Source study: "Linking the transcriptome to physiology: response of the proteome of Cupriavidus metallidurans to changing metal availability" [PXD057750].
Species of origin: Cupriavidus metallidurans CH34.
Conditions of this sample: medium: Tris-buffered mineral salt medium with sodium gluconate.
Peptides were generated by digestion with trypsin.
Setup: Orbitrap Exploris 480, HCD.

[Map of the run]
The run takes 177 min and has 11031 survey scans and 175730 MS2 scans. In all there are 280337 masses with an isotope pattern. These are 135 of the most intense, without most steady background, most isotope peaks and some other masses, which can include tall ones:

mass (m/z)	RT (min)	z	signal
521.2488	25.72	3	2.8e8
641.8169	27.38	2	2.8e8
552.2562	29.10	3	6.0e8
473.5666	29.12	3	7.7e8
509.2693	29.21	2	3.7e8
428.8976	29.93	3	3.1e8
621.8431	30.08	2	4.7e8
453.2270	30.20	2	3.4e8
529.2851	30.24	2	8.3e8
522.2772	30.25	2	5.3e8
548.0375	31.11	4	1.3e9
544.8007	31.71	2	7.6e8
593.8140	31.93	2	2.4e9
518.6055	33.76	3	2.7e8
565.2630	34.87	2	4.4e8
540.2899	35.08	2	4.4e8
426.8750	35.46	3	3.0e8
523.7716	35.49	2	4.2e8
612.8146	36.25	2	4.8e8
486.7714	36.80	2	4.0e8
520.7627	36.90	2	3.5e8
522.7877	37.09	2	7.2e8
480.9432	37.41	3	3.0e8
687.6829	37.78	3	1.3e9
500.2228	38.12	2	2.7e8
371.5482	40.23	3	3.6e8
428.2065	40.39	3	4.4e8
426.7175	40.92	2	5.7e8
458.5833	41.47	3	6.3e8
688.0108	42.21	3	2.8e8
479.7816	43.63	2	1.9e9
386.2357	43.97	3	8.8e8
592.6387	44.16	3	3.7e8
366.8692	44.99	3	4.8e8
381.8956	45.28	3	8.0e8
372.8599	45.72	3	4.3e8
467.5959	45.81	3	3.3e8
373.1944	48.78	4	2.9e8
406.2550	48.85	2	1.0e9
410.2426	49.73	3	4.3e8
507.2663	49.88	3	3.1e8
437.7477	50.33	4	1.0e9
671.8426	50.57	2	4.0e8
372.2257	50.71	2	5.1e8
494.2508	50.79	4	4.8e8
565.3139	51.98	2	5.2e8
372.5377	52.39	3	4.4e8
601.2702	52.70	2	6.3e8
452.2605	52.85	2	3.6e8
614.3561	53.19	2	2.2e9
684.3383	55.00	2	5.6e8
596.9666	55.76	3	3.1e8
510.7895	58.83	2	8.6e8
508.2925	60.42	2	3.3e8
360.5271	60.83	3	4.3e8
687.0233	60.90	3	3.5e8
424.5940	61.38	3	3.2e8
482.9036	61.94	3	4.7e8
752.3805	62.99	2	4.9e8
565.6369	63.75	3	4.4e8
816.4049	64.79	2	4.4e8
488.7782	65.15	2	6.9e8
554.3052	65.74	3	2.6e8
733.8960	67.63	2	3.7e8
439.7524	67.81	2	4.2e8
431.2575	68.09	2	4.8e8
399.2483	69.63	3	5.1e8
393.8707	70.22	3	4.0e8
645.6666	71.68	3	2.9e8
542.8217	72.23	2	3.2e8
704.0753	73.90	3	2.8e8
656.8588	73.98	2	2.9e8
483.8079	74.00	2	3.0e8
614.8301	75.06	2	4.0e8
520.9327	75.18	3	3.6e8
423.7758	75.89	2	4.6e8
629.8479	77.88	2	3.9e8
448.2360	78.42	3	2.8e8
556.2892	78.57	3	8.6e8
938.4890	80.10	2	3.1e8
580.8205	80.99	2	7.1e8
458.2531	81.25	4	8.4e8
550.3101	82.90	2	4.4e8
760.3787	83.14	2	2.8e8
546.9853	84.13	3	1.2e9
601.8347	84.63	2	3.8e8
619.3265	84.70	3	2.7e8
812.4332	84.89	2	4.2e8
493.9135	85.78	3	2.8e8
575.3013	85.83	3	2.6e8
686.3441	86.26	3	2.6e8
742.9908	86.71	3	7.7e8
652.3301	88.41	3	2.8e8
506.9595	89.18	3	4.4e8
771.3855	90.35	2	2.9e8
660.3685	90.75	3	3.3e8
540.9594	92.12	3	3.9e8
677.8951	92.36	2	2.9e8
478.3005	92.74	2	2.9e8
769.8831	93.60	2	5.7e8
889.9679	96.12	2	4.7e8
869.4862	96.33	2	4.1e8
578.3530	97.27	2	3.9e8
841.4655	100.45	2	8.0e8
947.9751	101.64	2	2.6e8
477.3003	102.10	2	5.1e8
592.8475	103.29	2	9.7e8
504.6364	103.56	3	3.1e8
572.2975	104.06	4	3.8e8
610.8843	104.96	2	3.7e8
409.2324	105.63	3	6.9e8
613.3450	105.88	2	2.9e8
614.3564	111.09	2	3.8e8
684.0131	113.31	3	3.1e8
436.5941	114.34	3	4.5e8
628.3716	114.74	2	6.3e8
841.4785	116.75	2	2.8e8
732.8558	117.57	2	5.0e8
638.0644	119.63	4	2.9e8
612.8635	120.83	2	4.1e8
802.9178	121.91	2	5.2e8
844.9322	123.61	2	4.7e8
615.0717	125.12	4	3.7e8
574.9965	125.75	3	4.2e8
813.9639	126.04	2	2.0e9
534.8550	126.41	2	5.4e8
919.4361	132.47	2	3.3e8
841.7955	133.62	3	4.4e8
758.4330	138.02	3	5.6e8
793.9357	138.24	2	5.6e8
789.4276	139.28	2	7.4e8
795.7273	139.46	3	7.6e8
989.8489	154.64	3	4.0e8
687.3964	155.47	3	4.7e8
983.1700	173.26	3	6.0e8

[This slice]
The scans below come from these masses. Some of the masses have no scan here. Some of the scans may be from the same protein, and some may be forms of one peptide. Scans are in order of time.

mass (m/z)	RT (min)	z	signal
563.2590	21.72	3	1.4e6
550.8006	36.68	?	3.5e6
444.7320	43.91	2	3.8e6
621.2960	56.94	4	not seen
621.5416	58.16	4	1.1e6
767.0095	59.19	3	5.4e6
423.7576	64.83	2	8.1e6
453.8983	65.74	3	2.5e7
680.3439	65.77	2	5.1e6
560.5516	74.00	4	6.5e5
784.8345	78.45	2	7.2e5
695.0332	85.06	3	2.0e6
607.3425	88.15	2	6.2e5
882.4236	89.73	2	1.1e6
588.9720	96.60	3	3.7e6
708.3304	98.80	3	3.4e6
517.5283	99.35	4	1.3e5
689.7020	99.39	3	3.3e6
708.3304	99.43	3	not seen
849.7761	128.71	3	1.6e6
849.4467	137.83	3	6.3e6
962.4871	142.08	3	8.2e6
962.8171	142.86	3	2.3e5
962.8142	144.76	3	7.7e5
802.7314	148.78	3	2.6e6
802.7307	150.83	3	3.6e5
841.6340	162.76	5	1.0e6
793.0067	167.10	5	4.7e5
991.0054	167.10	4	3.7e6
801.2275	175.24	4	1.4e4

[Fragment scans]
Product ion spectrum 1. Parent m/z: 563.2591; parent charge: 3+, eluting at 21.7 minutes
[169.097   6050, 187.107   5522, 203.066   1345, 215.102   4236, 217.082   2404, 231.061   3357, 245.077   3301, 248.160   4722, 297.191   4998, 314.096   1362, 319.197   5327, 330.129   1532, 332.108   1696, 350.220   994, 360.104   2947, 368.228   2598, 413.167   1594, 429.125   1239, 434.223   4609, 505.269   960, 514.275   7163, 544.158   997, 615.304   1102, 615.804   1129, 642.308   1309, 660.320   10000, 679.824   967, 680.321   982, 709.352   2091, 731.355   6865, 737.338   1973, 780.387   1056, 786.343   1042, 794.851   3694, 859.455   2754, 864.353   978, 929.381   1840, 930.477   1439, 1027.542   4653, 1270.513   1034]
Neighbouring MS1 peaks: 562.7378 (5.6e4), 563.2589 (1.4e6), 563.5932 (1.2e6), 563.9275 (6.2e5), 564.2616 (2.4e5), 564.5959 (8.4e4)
Leading candidate: VDDESDPAKAPEN(+0.98)ATK
Estimated probability: 99%
Close rivals: n/a
What each peak is:
  169.097 PA internal
  187.107 a2
  203.066 SD internal
  215.102 b2
  217.082 ES internal
  231.061 DD internal
  245.077 DE internal
  248.160 y2
  297.191 PAK internal
  314.096 DES-H2O internal
  319.197 y3
  330.129 b3
  332.108 DES internal
  360.104 DDE internal
  368.228 PAKA internal
  413.167 APEN(+0.98) internal
  434.223 y4
  505.269 y10-H2O^2
  514.275 y10^2
  615.304 y12^2
  615.804 y12^2 M+1
  642.308 y6-H2O
  660.320 y6
  679.824 y13^2
  680.321 y13^2 M+1
  731.355 y7
  737.338 y14^2
  786.343 y15-NH3^2
  794.851 y15^2
  859.455 y8
  1027.542 y10

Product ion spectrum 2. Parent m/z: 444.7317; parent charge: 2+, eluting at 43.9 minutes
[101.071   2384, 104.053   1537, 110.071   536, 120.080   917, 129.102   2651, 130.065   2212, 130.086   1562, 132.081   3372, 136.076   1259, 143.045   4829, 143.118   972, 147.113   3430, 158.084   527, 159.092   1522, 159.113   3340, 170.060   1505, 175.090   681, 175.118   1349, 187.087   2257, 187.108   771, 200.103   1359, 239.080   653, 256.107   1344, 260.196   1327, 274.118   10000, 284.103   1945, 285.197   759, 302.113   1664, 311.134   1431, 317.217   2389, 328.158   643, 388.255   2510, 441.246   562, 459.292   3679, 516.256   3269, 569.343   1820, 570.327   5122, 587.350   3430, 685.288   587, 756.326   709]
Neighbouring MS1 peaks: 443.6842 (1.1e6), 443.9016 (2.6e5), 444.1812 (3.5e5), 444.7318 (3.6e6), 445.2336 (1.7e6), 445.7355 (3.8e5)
Leading candidate: DWQAAGLK
Estimated probability: 99%
Close rivals: n/a
What each peak is:
  101.071 imm(Q)
  129.102 y1-H2O
  130.086 y1-NH3
  147.113 y1
  159.092 imm(W)
  200.103 QA internal
  260.196 y2
  274.118 a2
  284.103 b2-H2O
  302.113 b2
  317.217 y3
  328.158 QAAG internal
  388.255 y4
  459.292 y5
  570.327 y6-NH3
  587.350 y6

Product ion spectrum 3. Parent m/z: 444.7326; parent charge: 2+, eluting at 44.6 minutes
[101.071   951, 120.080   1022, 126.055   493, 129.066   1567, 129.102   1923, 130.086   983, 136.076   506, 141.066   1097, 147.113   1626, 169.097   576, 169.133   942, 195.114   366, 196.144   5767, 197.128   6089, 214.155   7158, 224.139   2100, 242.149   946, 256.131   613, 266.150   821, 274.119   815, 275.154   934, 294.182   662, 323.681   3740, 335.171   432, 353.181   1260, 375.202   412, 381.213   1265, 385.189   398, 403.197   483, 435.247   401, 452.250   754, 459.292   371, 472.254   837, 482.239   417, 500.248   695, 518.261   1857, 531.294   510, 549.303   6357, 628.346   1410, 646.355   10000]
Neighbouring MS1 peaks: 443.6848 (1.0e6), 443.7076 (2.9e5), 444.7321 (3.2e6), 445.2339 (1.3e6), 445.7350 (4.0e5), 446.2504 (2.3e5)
Leading candidate: DWQAAGLK
Estimated probability: 90%
Close rivals: n/a
What each peak is:
  101.071 imm(Q)
  129.102 y1-H2O
  130.086 y1-NH3
  147.113 y1
  274.119 a2
  294.182 y6^2
  459.292 y5
Likely also present: QLPPASFK, charge 2, m/z 444.25; its peaks: b2 242.149, y3 381.213, y4 452.250, y5 549.303, y6 646.355

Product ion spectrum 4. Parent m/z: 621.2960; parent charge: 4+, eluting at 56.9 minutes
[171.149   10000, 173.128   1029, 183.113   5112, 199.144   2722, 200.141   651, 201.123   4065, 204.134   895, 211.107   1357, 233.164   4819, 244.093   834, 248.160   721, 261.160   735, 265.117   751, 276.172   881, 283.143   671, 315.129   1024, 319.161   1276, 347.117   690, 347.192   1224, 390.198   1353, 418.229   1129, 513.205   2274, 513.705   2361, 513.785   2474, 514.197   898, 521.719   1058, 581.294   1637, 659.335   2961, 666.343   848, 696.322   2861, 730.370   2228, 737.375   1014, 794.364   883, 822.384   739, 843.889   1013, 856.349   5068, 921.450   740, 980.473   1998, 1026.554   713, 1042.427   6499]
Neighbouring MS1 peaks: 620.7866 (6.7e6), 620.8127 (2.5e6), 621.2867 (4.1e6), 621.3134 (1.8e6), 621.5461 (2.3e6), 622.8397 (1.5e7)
Leading candidate: EVEYFKVDDESDPAKAPENATK
Estimated probability: 90%
Close rivals: n/a
What each peak is:
  201.123 a2
  211.107 b2-H2O
  248.160 y2
  315.129 ENA internal
  513.785 y10^2
  659.335 y6
  730.370 y7
  794.364 y15^2
  843.889 y16^2
  1026.554 y10
Likely also present: VVWC(+57.02)DYAAEK, charge 2, m/z 620.79; its peaks: b2 199.144, y3 347.192, y4 418.229, y5 581.294, y6 696.322, y7 856.349, y8 1042.427

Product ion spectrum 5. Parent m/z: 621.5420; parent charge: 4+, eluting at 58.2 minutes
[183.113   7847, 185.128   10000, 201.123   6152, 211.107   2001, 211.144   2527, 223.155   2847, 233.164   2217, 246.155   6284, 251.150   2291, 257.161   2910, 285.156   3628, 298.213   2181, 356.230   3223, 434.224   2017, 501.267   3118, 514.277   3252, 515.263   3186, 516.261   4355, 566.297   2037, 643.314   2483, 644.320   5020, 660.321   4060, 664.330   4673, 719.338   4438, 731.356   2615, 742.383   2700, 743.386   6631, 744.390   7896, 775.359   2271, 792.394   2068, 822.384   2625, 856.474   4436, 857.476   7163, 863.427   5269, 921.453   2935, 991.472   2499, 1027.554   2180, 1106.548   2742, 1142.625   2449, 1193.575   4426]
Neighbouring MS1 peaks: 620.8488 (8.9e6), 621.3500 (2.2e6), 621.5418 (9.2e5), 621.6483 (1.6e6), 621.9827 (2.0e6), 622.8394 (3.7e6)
Against scan 4, this peptide measures about 0.98 Da heavier. Moved by the same mass, divided by the ion's charge: scan 4's y6 to 660.321, y7 to 731.356, y10 to 1027.554, y10^2 to 514.277.
Leading candidate: EVEYFKVDDESDPAKAPEN(+0.98)ATK
Estimated probability: 55%
Close rivals: something else (45%)
What each peak is:
  201.123 a2
  211.107 b2-H2O
  434.224 y4
  514.277 y10^2
  660.321 y6
  731.356 y7
  1027.554 y10

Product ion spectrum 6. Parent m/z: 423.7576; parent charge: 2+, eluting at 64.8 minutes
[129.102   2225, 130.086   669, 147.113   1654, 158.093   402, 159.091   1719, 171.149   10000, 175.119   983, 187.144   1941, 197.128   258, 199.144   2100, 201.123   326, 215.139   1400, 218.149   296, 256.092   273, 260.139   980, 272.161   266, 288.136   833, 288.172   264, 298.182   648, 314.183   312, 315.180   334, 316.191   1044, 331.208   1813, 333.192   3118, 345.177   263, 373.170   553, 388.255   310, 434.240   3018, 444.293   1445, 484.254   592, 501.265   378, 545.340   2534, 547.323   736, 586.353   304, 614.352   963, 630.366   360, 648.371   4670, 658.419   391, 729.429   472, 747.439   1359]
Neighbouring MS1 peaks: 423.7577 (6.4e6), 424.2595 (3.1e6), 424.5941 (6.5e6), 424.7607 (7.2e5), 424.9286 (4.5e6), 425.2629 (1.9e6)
Leading candidate: VVTLTWK
Estimated probability: 99%
Close rivals: n/a
What each peak is:
  129.102 y1-H2O
  130.086 y1-NH3
  147.113 y1
  159.091 imm(W)
  171.149 a2
  187.144 TL-CO internal
  197.128 TL-H2O internal
  199.144 b2
  201.123 VT internal
  215.139 TL internal
  260.139 TW-CO internal
  288.136 TW internal
  315.180 y2-H2O
  333.192 y2
  434.240 y3
  547.323 y4
  630.366 y5-H2O
  648.371 y5
  729.429 y6-H2O
  747.439 y6
Likely also present: IKDTGVITLGVR, charge 3, m/z 424.59; its peaks: y1 175.119, y3 331.208, y4 444.293, y5 545.340, b6 614.352

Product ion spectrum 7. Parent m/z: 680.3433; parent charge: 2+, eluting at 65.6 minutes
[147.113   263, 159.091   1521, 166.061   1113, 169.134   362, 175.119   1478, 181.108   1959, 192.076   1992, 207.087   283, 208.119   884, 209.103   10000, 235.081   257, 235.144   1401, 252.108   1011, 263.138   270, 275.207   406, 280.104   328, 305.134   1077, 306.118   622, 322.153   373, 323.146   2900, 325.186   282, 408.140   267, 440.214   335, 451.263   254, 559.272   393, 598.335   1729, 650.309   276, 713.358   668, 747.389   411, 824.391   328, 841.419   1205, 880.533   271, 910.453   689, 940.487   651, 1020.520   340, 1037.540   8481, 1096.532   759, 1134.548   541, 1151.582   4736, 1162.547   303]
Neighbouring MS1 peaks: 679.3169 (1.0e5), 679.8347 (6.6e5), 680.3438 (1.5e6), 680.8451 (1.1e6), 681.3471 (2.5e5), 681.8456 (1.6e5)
Leading candidate: AHNPVQDFYLR
Estimated probability: 99%
Close rivals: n/a
What each peak is:
  175.119 y1
  181.108 a2
  209.103 b2
  252.108 HN internal
  305.134 b3-H2O
  306.118 b3-NH3
  323.146 b3
  325.186 PVQ internal
  440.214 PVQD internal
  451.263 y3
  598.335 y4
  713.358 y5
  824.391 y6-NH3
  841.419 y6
  940.487 y7
  1020.520 y8-NH3
  1037.540 y8
  1134.548 y9-NH3
  1151.582 y9

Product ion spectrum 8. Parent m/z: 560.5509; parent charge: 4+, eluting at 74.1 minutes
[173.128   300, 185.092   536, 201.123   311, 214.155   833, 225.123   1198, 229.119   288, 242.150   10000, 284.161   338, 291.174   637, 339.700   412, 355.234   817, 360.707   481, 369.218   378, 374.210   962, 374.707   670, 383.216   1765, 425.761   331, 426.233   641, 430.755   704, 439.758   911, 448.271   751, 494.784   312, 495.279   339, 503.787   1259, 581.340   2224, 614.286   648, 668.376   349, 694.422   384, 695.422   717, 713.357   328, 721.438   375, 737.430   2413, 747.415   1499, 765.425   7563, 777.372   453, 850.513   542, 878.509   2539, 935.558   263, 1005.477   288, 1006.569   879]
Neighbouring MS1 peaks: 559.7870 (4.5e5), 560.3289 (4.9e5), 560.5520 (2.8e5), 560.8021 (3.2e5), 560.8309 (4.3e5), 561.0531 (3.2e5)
Leading candidate: no reliable match

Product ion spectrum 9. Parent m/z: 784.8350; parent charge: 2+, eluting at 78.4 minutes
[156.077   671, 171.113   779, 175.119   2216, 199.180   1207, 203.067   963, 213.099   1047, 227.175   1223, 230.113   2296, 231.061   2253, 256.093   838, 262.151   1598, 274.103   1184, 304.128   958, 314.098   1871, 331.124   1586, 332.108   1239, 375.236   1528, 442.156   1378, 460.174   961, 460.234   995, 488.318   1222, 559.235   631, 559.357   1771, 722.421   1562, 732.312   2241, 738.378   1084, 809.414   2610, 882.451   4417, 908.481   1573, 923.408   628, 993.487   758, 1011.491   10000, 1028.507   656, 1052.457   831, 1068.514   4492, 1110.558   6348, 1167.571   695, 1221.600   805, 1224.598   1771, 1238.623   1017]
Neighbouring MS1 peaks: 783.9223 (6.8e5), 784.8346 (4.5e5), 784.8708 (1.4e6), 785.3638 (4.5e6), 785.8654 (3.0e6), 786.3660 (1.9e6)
Leading candidate: SSFSNWQPGYAMGH
Estimated probability: 60%
Close rivals: something else (40%)
What each peak is:
  156.077 y1
  213.099 y2
  304.128 b3-H2O
  732.312 y7

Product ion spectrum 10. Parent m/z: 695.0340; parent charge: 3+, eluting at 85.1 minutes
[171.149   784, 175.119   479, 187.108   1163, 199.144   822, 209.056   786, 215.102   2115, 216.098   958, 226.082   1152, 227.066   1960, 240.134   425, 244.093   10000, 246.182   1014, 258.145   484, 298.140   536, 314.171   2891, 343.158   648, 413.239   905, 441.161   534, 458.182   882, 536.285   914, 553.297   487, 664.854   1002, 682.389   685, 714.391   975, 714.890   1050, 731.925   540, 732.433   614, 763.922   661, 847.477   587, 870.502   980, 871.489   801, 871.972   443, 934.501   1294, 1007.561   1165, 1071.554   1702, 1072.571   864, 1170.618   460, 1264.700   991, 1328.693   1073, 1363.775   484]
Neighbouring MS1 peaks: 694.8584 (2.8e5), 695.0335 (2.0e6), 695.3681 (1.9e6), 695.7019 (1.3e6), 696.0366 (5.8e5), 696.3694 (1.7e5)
Leading candidate: DQVDVVVGTVHSGVQM(+15.99)GIVK
Estimated probability: 99%
Close rivals: n/a
What each peak is:
  171.149 VV-CO internal
  187.108 VD-CO internal
  199.144 VV internal
  215.102 VD internal
  216.098 a2
  226.082 b2-H2O
  227.066 b2-NH3
  240.134 VGT-H2O internal
  244.093 b2
  246.182 y2
  258.145 VGT internal
  314.171 VDV internal
  343.158 b3
  413.239 VDVV internal
  441.161 b4-NH3
  458.182 b4
  536.285 y10^2
  664.854 y13^2
  682.389 y14-CH4SO^2
  714.391 y14^2
  714.890 y14^2 M+1
  731.925 y15-CH4SO^2
  732.433 y15-CH4SO^2 M+1
  763.922 y15^2
  847.477 y8
  870.502 y9-CH4SO
  934.501 y9
  1007.561 y10-CH4SO
  1071.554 y10
  1170.618 y11
  1264.700 y13-CH4SO
  1328.693 y13
  1363.775 y14-CH4SO

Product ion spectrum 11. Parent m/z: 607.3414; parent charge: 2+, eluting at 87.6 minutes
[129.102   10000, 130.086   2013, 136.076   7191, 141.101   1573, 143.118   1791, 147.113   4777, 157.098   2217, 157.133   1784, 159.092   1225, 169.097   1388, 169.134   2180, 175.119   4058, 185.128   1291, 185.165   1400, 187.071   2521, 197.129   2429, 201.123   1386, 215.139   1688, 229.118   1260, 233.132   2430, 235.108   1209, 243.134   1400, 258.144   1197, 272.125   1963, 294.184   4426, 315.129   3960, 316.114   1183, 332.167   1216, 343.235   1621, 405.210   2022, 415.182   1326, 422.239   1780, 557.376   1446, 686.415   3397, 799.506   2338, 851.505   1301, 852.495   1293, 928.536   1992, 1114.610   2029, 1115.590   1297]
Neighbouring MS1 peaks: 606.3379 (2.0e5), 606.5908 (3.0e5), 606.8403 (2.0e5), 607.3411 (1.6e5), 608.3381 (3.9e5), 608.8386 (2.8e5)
Leading candidate: unknown

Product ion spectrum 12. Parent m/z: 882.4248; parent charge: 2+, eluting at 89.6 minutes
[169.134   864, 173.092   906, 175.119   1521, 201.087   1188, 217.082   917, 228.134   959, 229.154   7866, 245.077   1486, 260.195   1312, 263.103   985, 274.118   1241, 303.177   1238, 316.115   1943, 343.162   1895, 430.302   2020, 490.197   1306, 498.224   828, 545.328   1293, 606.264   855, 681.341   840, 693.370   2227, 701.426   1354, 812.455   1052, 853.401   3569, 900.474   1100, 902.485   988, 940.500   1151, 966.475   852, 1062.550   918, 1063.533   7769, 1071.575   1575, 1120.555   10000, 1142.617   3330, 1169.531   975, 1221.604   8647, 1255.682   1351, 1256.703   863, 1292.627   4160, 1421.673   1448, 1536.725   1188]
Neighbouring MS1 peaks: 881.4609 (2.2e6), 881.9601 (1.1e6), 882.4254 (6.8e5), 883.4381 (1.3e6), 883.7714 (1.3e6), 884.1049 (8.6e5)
Leading candidate: AGVDEATGPLC(+57.02)GSNIFR
Estimated probability: 99%
Close rivals: n/a
What each peak is:
  173.092 AT internal
  175.119 y1
  201.087 EA internal
  217.082 DE-CO internal
  228.134 b3
  245.077 DE internal
  316.115 DEA internal
  343.162 b4
  693.370 y6
  853.401 y7
  966.475 y8
  1063.533 y9
  1120.555 y10
  1221.604 y11
  1292.627 y12
  1421.673 y13
  1536.725 y14

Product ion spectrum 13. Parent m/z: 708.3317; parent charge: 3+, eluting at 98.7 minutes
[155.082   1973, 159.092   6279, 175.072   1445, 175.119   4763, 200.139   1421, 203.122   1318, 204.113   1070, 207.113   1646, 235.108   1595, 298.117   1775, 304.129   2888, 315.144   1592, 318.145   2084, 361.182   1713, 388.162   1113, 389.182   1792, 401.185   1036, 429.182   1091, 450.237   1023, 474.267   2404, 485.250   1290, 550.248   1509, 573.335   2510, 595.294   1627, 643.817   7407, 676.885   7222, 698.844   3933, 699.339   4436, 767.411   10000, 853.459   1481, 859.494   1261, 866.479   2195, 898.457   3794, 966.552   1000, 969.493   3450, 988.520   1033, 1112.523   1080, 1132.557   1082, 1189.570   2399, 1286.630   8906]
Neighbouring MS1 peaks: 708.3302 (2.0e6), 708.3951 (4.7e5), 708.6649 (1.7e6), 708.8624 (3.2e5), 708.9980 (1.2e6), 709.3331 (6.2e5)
Leading candidate: SSFSNWQPGYAMGHVLADR
Estimated probability: 99%
Close rivals: n/a
What each peak is:
  155.082 PG internal
  159.092 imm(W)
  175.072 b2
  175.119 y1
  207.113 SF-CO internal
  235.108 SF internal
  304.129 b3-H2O
  315.144 WQ internal
  318.145 PGY internal
  361.182 y3
  388.162 SNW internal
  389.182 PGYA internal
  474.267 y4
  485.250 y9^2
  573.335 y5
  595.294 y11^2
  643.817 y12^2
  698.844 y13-H2O^2
  699.339 y13-NH3^2
  767.411 y7
  898.457 y8
  969.493 y9
  1132.557 y10
  1189.570 y11
  1286.630 y12

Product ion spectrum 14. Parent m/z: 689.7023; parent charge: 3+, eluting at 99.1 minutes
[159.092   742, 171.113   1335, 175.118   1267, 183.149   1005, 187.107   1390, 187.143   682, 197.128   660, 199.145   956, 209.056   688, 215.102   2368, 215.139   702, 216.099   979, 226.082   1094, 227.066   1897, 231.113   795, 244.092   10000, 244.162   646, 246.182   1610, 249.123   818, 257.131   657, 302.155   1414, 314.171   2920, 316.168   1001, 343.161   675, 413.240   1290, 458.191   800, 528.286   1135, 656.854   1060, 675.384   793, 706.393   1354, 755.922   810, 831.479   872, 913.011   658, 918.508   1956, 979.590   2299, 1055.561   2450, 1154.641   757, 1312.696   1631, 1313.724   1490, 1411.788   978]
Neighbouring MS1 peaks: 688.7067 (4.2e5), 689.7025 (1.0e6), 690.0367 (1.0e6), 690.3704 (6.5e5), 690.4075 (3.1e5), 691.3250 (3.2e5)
Against scan 10, the neutral mass is about 16.00 Da lighter. Recurring here: scan 10's b2, b3, b4 and y2. Moved by the same mass, divided by the ion's charge: scan 10's y8 to 831.479, y9 to 918.508, y10 to 1055.561, y10^2 to 528.286, y11 to 1154.641.
Leading candidate: DQVDVVVGTVHSGVQMGIVK
Estimated probability: 99%
Close rivals: n/a
What each peak is:
  171.113 GI internal
  187.107 VD-CO internal
  199.145 VV internal
  215.102 VD internal
  216.099 a2
  226.082 b2-H2O
  227.066 b2-NH3
  244.092 b2
  246.182 y2
  302.155 MGI internal
  314.171 VDV internal
  343.161 b3
  413.240 VDVV internal
  458.191 b4
  528.286 y10^2
  656.854 y13^2
  675.384 y6
  706.393 y14^2
  755.922 y15^2
  831.479 y8
  918.508 y9
  1055.561 y10
  1154.641 y11
  1312.696 y13
  1411.788 y14

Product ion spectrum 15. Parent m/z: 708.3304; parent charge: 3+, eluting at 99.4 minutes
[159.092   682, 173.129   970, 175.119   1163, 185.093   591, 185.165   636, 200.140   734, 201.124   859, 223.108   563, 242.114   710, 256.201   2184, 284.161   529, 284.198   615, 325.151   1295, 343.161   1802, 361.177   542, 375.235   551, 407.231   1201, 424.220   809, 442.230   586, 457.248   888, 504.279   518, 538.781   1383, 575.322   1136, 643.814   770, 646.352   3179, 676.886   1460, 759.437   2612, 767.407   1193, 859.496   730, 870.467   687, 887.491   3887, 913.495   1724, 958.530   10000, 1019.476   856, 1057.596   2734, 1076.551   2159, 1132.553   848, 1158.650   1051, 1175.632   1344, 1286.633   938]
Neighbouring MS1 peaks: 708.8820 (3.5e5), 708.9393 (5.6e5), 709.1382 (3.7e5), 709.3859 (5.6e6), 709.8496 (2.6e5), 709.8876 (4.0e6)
The same precursor as scan 13. Shared peaks include scan 13's y1, y3, y7, y10, y12 and y12^2.
Leading candidate: SSFSNWQPGYAMGHVLADR
Estimated probability: 90%
Close rivals: n/a
What each peak is:
  159.092 imm(W)
  175.119 y1
  361.177 y3
  457.248 y4-NH3
  643.814 y12^2
  767.407 y7
  1132.553 y10
  1286.633 y12

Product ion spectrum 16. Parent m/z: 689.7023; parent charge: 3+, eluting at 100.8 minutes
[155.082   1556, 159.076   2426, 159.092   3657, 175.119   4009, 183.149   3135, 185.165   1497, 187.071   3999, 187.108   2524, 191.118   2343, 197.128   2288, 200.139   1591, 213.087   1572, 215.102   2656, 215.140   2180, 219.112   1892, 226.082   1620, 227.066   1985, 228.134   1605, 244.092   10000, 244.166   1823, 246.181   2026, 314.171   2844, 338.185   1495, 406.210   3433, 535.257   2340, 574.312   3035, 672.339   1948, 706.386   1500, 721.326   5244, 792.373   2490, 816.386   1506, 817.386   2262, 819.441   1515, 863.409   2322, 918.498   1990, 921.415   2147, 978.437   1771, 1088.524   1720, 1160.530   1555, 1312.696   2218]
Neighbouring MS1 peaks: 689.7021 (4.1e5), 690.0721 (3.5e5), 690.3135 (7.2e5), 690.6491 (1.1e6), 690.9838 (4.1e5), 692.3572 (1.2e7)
Same precursor as scan 14, but 2 min later. Shared peaks include scan 14's b2, y2, y9, y13 and y14^2.
Leading candidate: DQVDVVVGTVHSGVQMGIVK
Estimated probability: 90%
Close rivals: n/a
What each peak is:
  226.082 b2-H2O
  227.066 b2-NH3
  244.092 b2
  246.181 y2
  314.171 VDV internal
  706.386 y14^2
  817.386 b16-H2O^2
  918.498 y9
  1312.696 y13

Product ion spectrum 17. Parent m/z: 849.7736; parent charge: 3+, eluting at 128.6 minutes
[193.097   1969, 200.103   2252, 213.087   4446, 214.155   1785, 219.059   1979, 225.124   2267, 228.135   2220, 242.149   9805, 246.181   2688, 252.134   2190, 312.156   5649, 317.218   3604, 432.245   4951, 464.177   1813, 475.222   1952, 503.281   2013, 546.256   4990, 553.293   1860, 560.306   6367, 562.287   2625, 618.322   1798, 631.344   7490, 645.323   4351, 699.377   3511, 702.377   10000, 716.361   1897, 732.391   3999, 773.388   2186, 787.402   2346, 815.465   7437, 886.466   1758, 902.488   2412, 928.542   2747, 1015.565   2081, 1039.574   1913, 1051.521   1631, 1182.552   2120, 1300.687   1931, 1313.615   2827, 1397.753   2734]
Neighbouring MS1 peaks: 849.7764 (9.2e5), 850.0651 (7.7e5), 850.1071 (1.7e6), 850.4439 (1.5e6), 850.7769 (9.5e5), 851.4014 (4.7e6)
Leading candidate: LQPDVYAVQGYDAAQLLAAGAN(+0.98)AVK
Estimated probability: 99%
Close rivals: n/a
What each peak is:
  200.103 AQ internal
  213.087 PD internal
  214.155 a2
  225.124 b2-NH3
  228.135 VQ internal
  242.149 b2
  246.181 y2
  312.156 PDV internal
  317.218 y3
  432.245 y4
  464.177 QGYD internal
  475.222 PDVY internal
  503.281 y5
  546.256 PDVYA internal
  553.293 b5
  560.306 y6
  631.344 y7
  645.323 PDVYAV internal
  702.377 y8
  716.361 b6
  787.402 b7
  815.465 y9
  886.466 b8
  928.542 y10
  1039.574 y11-NH3

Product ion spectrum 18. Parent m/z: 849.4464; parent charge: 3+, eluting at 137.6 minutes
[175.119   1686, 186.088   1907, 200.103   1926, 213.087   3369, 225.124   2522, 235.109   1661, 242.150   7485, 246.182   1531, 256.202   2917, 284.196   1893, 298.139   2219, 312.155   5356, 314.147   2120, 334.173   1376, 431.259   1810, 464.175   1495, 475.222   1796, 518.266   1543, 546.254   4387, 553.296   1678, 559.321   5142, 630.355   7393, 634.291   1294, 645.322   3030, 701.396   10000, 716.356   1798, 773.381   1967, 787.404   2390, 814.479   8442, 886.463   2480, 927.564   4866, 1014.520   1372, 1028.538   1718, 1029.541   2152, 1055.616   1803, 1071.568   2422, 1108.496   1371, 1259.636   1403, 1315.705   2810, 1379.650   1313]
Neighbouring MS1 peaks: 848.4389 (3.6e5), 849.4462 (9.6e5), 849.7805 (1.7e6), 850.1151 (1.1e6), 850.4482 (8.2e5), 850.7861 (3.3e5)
Compared with scan 17, this peptide measures about 0.98 Da lighter. Recurring here: that scan's b2, b5, b6, b7, b8 and y2. Shifted by that mass: scan 17's y4 to 431.259, y6 to 559.321, y7 to 630.355, y8 to 701.396, y9 to 814.479.
Leading candidate: LQPDVYAVQGYDAAQLLAAGANAVK
Estimated probability: 99%
Close rivals: n/a
What each peak is:
  186.088 QG internal
  200.103 AQ internal
  213.087 PD internal
  225.124 b2-NH3
  235.109 YA internal
  242.150 b2
  246.182 y2
  312.155 PDV internal
  314.147 AGAN internal
  431.259 y4
  464.175 QGYD internal
  475.222 PDVY internal
  546.254 PDVYA internal
  553.296 b5
  559.321 y6
  630.355 y7
  645.322 PDVYAV internal
  701.396 y8
  716.356 b6
  787.404 b7
  814.479 y9
  886.463 b8
  927.564 y10
  1014.520 b9
  1055.616 y11
  1071.568 b10

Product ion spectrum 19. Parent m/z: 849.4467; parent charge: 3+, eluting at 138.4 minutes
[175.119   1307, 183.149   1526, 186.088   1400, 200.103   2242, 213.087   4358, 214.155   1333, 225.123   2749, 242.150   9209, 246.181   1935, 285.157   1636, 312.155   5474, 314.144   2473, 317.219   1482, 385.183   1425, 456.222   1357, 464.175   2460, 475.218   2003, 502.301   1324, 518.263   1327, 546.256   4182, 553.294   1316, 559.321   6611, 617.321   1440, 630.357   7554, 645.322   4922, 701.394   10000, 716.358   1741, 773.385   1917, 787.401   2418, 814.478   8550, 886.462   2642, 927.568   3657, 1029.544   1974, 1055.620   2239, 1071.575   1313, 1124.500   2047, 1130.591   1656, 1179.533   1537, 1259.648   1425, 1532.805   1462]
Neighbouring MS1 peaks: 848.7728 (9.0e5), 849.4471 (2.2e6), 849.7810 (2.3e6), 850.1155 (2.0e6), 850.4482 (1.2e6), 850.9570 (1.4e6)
The same precursor as scan 18. The peaks in common include that scan's b8, y2, y6, y7, y8, y9, y10 and y11.
Leading candidate: LQPDVYAVQGYDAAQLLAAGANAVK
Estimated probability: 99%
Close rivals: n/a
What each peak is:
  186.088 QG internal
  200.103 AQ internal
  213.087 PD internal
  214.155 a2
  225.123 b2-NH3
  242.150 b2
  246.181 y2
  285.157 VQG internal
  312.155 PDV internal
  314.144 AGAN internal
  317.219 y3
  464.175 QGYD internal
  475.218 PDVY internal
  502.301 y5
  546.256 PDVYA internal
  553.294 b5
  559.321 y6
  630.357 y7
  645.322 PDVYAV internal
  701.394 y8
  716.358 b6
  787.401 b7
  814.478 y9
  886.462 b8
  927.568 y10
  1055.620 y11
  1532.805 y16

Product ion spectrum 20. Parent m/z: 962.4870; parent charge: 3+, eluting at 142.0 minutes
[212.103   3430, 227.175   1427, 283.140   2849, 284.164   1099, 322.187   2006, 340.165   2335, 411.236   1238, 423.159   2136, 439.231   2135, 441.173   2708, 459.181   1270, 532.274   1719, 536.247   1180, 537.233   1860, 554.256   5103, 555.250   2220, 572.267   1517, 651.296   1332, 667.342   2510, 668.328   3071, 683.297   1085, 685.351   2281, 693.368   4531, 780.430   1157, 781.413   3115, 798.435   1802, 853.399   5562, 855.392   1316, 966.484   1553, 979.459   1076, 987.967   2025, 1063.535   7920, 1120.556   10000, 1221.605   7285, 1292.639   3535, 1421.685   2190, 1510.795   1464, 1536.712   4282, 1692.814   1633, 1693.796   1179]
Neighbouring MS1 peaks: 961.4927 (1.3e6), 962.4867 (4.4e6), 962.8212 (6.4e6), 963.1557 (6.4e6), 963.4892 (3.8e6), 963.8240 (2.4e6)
Against scan 12, this peptide measures about 1121.60 Da heavier. The peaks in common include that scan's y7, y8, y9, y10, y11, y12, y13 and y14.
Leading candidate: ENNTLLIIPNAGVDEATGPLC(+57.02)GSNIFR
Estimated probability: 99%
Close rivals: n/a
What each peak is:
  212.103 PN internal
  227.175 LL internal
  283.140 PNA internal
  322.187 y2
  439.231 PNAGV internal
  441.173 b4-H2O
  459.181 b4
  532.274 y9^2
  554.256 b5-H2O
  572.267 b5
  667.342 b6-H2O
  668.328 b6-NH3
  685.351 b6
  693.368 y6
  780.430 b7-H2O
  781.413 b7-NH3
  798.435 b7
  853.399 y7
  966.484 y8
  979.459 y19-NH3^2
  987.967 y19^2
  1063.535 y9
  1120.556 y10
  1221.605 y11
  1292.639 y12
  1421.685 y13
  1536.712 y14
  1692.814 y16

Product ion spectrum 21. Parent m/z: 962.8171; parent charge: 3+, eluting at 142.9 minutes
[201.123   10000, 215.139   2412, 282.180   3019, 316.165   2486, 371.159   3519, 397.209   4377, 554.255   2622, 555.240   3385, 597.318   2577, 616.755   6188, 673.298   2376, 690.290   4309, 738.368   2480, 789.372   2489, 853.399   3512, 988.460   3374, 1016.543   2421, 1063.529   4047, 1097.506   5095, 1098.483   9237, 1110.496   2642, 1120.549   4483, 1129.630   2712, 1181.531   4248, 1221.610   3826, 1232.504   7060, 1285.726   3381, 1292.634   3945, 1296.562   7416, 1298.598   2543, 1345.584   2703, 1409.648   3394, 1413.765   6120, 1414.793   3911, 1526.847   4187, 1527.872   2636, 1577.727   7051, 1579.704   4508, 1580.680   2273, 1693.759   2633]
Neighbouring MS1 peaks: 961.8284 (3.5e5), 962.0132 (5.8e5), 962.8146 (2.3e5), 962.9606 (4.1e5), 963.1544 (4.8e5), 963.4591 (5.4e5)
Against scan 20, the neutral mass is about 0.99 Da heavier. Shared peaks include scan 20's y7, y9, y10, y11 and y12. Shifted by that mass, divided by the ion's charge: that scan's y19^2 to 988.460.
Leading candidate: ENNTLLIIPN(+0.98)AGVDEATGPLC(+57.02)GSNIFR
Estimated probability: 55%
Close rivals: something else (45%)
What each peak is:
  554.255 b5-H2O
  555.240 b5-NH3
  853.399 y7
  988.460 y19^2
  1063.529 y9
  1120.549 y10
  1221.610 y11
  1292.634 y12

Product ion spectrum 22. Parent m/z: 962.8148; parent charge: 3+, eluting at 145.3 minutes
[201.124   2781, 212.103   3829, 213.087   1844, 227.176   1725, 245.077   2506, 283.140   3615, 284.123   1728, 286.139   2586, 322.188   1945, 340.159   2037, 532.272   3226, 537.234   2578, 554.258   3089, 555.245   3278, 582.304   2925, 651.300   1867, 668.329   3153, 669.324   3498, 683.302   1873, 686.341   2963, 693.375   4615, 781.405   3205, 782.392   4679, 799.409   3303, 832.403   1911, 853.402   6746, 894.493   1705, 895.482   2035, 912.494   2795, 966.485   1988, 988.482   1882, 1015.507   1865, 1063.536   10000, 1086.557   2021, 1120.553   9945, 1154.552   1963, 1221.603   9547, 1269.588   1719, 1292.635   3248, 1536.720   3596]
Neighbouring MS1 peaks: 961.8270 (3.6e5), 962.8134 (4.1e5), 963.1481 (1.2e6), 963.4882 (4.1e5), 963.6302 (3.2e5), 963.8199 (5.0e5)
Relative to scan 20, the neutral mass is about 0.98 Da heavier. The peaks in common include scan 20's y7, y8, y9, y9^2, y10, y11, y12 and y14. Moved by the same mass: that scan's b6 to 686.341, b7 to 799.409.
Leading candidate: EN(+0.98)NTLLIIPNAGVDEATGPLC(+57.02)GSNIFR
Estimated probability: 75%
Close rivals: ENN(+0.98)TLLIIPNAGVDEATGPLC(+57.02)GSNIFR (15%)
These differ only in where the modification sits.
What each peak is (first sequence):
  212.103 PN internal
  227.176 LL internal
  245.077 b2
  283.140 PNA internal
  322.188 y2
  340.159 PNAG internal
  532.272 y9^2
  554.258 PNAGVD internal
  555.245 b5-H2O
  668.329 b6-H2O
  686.341 b6
  693.375 y6
  781.405 b7-H2O
  782.392 b7-NH3
  799.409 b7
  853.402 y7
  894.493 b8-H2O
  895.482 b8-NH3
  912.494 b8
  966.485 y8
  1063.536 y9
  1120.553 y10
  1221.603 y11
  1292.635 y12
  1536.720 y14

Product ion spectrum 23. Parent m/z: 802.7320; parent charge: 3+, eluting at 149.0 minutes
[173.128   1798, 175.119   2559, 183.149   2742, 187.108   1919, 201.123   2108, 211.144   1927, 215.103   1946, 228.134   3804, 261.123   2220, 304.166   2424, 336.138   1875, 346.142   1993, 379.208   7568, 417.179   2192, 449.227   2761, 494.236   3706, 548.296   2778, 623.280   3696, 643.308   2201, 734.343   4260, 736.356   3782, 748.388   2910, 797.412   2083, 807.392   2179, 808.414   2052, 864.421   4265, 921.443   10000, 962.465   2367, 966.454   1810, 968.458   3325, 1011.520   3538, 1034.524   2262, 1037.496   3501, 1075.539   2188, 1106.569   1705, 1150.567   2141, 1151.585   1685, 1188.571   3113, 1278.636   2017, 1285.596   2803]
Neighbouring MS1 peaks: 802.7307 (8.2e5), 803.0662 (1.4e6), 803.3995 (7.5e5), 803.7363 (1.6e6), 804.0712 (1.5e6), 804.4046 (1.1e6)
Leading candidate: VGFMLPYTGTYAALGGAIEN(+0.98)GFR
Estimated probability: 99%
Close rivals: n/a
What each peak is:
  175.119 y1
  183.149 LP-CO internal
  211.144 LP internal
  228.134 LGG internal
  261.123 PY internal
  304.166 b3
  336.138 GFM internal
  379.208 y3
  494.236 y4
  548.296 b5
  623.280 y5
  736.356 y6
  807.392 y7
  808.414 b7
  864.421 y8
  921.443 y9
  1034.524 y10

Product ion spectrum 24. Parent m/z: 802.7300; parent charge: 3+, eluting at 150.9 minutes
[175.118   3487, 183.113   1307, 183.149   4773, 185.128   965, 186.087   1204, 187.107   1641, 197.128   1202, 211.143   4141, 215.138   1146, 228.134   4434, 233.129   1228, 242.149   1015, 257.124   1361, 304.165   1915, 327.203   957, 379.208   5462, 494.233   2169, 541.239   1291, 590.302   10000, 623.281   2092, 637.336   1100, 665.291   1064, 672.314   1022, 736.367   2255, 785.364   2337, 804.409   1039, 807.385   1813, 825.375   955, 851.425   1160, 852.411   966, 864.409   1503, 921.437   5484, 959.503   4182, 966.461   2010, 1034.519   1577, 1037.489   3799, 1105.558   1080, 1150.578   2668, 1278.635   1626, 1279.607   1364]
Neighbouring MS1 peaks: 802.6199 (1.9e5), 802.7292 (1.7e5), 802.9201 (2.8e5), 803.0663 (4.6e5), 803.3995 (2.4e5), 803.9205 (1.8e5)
Same precursor as scan 23, but 2 min later. The peaks in common include that scan's y3, y4, y5, y6, y7, y8, y9 and y10.
Leading candidate: VGFMLPYTGTYAALGGAIEN(+0.98)GFR
Estimated probability: 99%
Close rivals: n/a
What each peak is:
  175.118 y1
  186.087 GGA internal
  228.134 LGG internal
  242.149 ALG internal
  304.165 b3
  379.208 y3
  494.233 y4
  623.281 y5
  736.367 y6
  807.385 y7
  864.409 y8
  921.437 y9
  966.461 b9
  1034.519 y10
  1105.558 y11

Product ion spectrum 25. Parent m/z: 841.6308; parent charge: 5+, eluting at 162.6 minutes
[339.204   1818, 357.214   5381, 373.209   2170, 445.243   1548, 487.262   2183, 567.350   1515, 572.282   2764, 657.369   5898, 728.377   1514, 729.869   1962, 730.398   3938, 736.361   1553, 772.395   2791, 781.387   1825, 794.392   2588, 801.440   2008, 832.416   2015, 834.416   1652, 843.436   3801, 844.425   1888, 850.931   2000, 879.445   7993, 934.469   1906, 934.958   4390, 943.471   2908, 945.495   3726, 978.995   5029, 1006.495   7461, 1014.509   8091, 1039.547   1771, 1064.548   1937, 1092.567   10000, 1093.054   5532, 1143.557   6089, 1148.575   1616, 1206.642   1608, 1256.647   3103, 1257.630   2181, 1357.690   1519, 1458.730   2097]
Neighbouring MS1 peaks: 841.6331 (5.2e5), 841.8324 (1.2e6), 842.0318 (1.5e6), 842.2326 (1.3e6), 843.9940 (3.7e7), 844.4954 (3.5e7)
Leading candidate: DKIPLYASGFLTDGTLEAQGVAAQGLETTLHYADGLTNPR
Estimated probability: 99%
Close rivals: n/a
What each peak is:
  339.204 b3-H2O
  357.214 b3
  445.243 PLYA internal
  487.262 y4
  567.350 b5
  572.282 y10^2
  657.369 y6
  729.869 y13^2
  772.395 y7
  781.387 b15-H2O^2
  794.392 y14^2
  801.440 b7
  843.436 y8
  850.931 y15^2
  879.445 y16^2
  934.469 y17-H2O^2
  934.958 y17-NH3^2
  943.471 y17^2
  945.495 b9
  978.995 y18^2
  1006.495 y9
  1014.509 y19^2
  1092.567 b10
  1143.557 y10
  1256.647 y11
  1357.690 y12
  1458.730 y13

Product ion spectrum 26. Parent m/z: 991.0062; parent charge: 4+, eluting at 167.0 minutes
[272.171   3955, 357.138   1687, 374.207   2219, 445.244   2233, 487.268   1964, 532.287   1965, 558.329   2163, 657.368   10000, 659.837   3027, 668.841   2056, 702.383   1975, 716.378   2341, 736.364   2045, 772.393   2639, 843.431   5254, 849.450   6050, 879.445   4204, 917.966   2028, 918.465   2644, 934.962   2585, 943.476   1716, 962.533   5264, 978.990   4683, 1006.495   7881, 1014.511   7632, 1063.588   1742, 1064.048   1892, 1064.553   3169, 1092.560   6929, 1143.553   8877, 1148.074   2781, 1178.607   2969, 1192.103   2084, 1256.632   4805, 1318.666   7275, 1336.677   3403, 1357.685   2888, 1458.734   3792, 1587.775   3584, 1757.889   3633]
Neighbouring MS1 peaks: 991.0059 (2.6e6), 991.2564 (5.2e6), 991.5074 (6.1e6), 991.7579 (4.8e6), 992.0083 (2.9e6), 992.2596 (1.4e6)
Compared with scan 25, this peptide measures about 243.12 Da lighter. Shared peaks include that scan's y10, y11, y12, y13, y16^2, y17^2, y18^2 and y19^2. Shifted by that mass: that scan's b7 to 558.329 (b5 here), b9 to 702.383 (b7 here), b10 to 849.450 (b8 here).
Leading candidate: IPLYASGFLTDGTLEAQGVAAQGLETTLHYADGLTNPR
Estimated probability: 98%
Close rivals: n/a
What each peak is:
  272.171 y2
  374.207 PLY internal
  445.244 PLYA internal
  558.329 b5
  657.368 y6
  702.383 b7
  772.393 y7
  843.431 y8
  849.450 b8
  879.445 y16^2
  934.962 y17-NH3^2
  943.476 y17^2
  962.533 b9
  978.990 y18^2
  1006.495 y9
  1014.511 y19^2
  1063.588 b10
  1064.048 y20^2
  1064.553 y20^2 M+1
  1092.560 y21^2
  1143.553 y10
  1148.074 y22-NH3^2
  1178.607 b11
  1192.103 y23^2
  1256.632 y11
  1318.666 b13-H2O
  1336.677 b13
  1357.685 y12
  1458.734 y13
  1587.775 y14
  1757.889 y16

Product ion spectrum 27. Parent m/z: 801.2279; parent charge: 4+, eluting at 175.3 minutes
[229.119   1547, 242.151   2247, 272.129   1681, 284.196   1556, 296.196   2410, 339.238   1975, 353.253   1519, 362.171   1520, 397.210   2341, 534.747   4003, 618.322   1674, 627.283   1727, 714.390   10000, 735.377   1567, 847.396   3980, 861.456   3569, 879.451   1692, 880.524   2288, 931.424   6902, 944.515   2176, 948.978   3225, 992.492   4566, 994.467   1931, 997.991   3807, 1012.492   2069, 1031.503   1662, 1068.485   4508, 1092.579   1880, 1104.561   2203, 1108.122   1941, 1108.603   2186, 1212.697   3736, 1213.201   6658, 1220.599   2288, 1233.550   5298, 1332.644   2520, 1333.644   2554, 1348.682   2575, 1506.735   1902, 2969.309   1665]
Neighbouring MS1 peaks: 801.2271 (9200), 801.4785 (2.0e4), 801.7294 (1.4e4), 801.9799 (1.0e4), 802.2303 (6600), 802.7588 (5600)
Leading candidate: VGPLGLLQPIADVLKLLLKEVMFPSQINR
Estimated probability: 60%
Close rivals: something else (40%)
What each peak is:
  272.129 y2-NH3
  284.196 LGL internal
  714.390 y6
  861.456 y7
  992.492 y8
  1212.697 y21^2
  1213.201 y21^2 M+1
  1220.599 y10
  1348.682 y11

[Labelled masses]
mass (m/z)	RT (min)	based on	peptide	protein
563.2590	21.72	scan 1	VDDESDPAKAPEN(+0.98)ATK	Extracellular ligand-binding receptor (Q1LP14)
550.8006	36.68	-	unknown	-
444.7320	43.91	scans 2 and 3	DWQAAGLK	Extracellular ligand-binding receptor (Q1LP14)
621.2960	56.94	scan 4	EVEYFKVDDESDPAKAPENATK	Extracellular ligand-binding receptor (Q1LP14)
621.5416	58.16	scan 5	EVEYFKVDDESDPAKAPEN(+0.98)ATK (uncertain)	Extracellular ligand-binding receptor (Q1LP14), if the peptide is right
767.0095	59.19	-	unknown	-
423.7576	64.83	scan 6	VVTLTWK	Extracellular ligand-binding receptor (Q1LP14)
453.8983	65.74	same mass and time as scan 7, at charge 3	AHNPVQDFYLR	Extracellular ligand-binding receptor (Q1LP14)
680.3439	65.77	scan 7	AHNPVQDFYLR	Extracellular ligand-binding receptor (Q1LP14)
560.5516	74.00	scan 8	unknown	-
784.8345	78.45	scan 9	SSFSNWQPGYAMGH (uncertain)	Extracellular ligand-binding receptor (Q1LP14), if the peptide is right
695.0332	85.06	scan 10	DQVDVVVGTVHSGVQM(+15.99)GIVK	Extracellular ligand-binding receptor (Q1LP14)
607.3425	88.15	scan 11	unknown	-
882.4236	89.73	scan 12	AGVDEATGPLC(+57.02)GSNIFR	Extracellular ligand-binding receptor (Q1LP14)
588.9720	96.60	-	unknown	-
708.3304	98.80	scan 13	SSFSNWQPGYAMGHVLADR	Extracellular ligand-binding receptor (Q1LP14)
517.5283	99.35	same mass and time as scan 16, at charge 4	DQVDVVVGTVHSGVQMGIVK	Extracellular ligand-binding receptor (Q1LP14)
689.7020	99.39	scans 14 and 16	DQVDVVVGTVHSGVQMGIVK	Extracellular ligand-binding receptor (Q1LP14)
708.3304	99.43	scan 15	SSFSNWQPGYAMGHVLADR	Extracellular ligand-binding receptor (Q1LP14)
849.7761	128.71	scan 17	LQPDVYAVQGYDAAQLLAAGAN(+0.98)AVK	Extracellular ligand-binding receptor (Q1LP14)
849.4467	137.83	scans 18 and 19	LQPDVYAVQGYDAAQLLAAGANAVK	Extracellular ligand-binding receptor (Q1LP14)
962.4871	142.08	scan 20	ENNTLLIIPNAGVDEATGPLC(+57.02)GSNIFR	Extracellular ligand-binding receptor (Q1LP14)
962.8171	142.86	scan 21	ENNTLLIIPN(+0.98)AGVDEATGPLC(+57.02)GSNIFR (uncertain)	Extracellular ligand-binding receptor (Q1LP14), if the peptide is right
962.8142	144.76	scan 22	EN(+0.98)NTLLIIPNAGVDEATGPLC(+57.02)GSNIFR (site uncertain)	Extracellular ligand-binding receptor (Q1LP14)
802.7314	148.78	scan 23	VGFMLPYTGTYAALGGAIEN(+0.98)GFR	Extracellular ligand-binding receptor (Q1LP14)
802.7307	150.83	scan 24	VGFMLPYTGTYAALGGAIEN(+0.98)GFR	Extracellular ligand-binding receptor (Q1LP14)
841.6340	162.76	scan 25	DKIPLYASGFLTDGTLEAQGVAAQGLETTLHYADGLTNPR	Extracellular ligand-binding receptor (Q1LP14)
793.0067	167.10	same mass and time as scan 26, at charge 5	IPLYASGFLTDGTLEAQGVAAQGLETTLHYADGLTNPR	Extracellular ligand-binding receptor (Q1LP14)
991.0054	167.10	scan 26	IPLYASGFLTDGTLEAQGVAAQGLETTLHYADGLTNPR	Extracellular ligand-binding receptor (Q1LP14)
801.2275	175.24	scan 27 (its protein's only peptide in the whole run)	VGPLGLLQPIADVLKLLLKEVMFPSQINR (uncertain)	nuoH, if the peptide is right (rests on one peptide)

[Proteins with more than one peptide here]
- Scans 1, 2, 3, 4, 6, 7, 10, 12, 13, 14, 15, 16, 17, 18, 19, 20, 22, 23, 24, 25 and 26: 13 peptides of Extracellular ligand-binding receptor (Rmet_1226, Q1LP14). These scans cover residues 40-62, 76-97, 102-121, 125-170, 175-181, 246-293, 307-331 and 361-371 of its 397 residues. Scans 5, 9 and 21 may belong here too.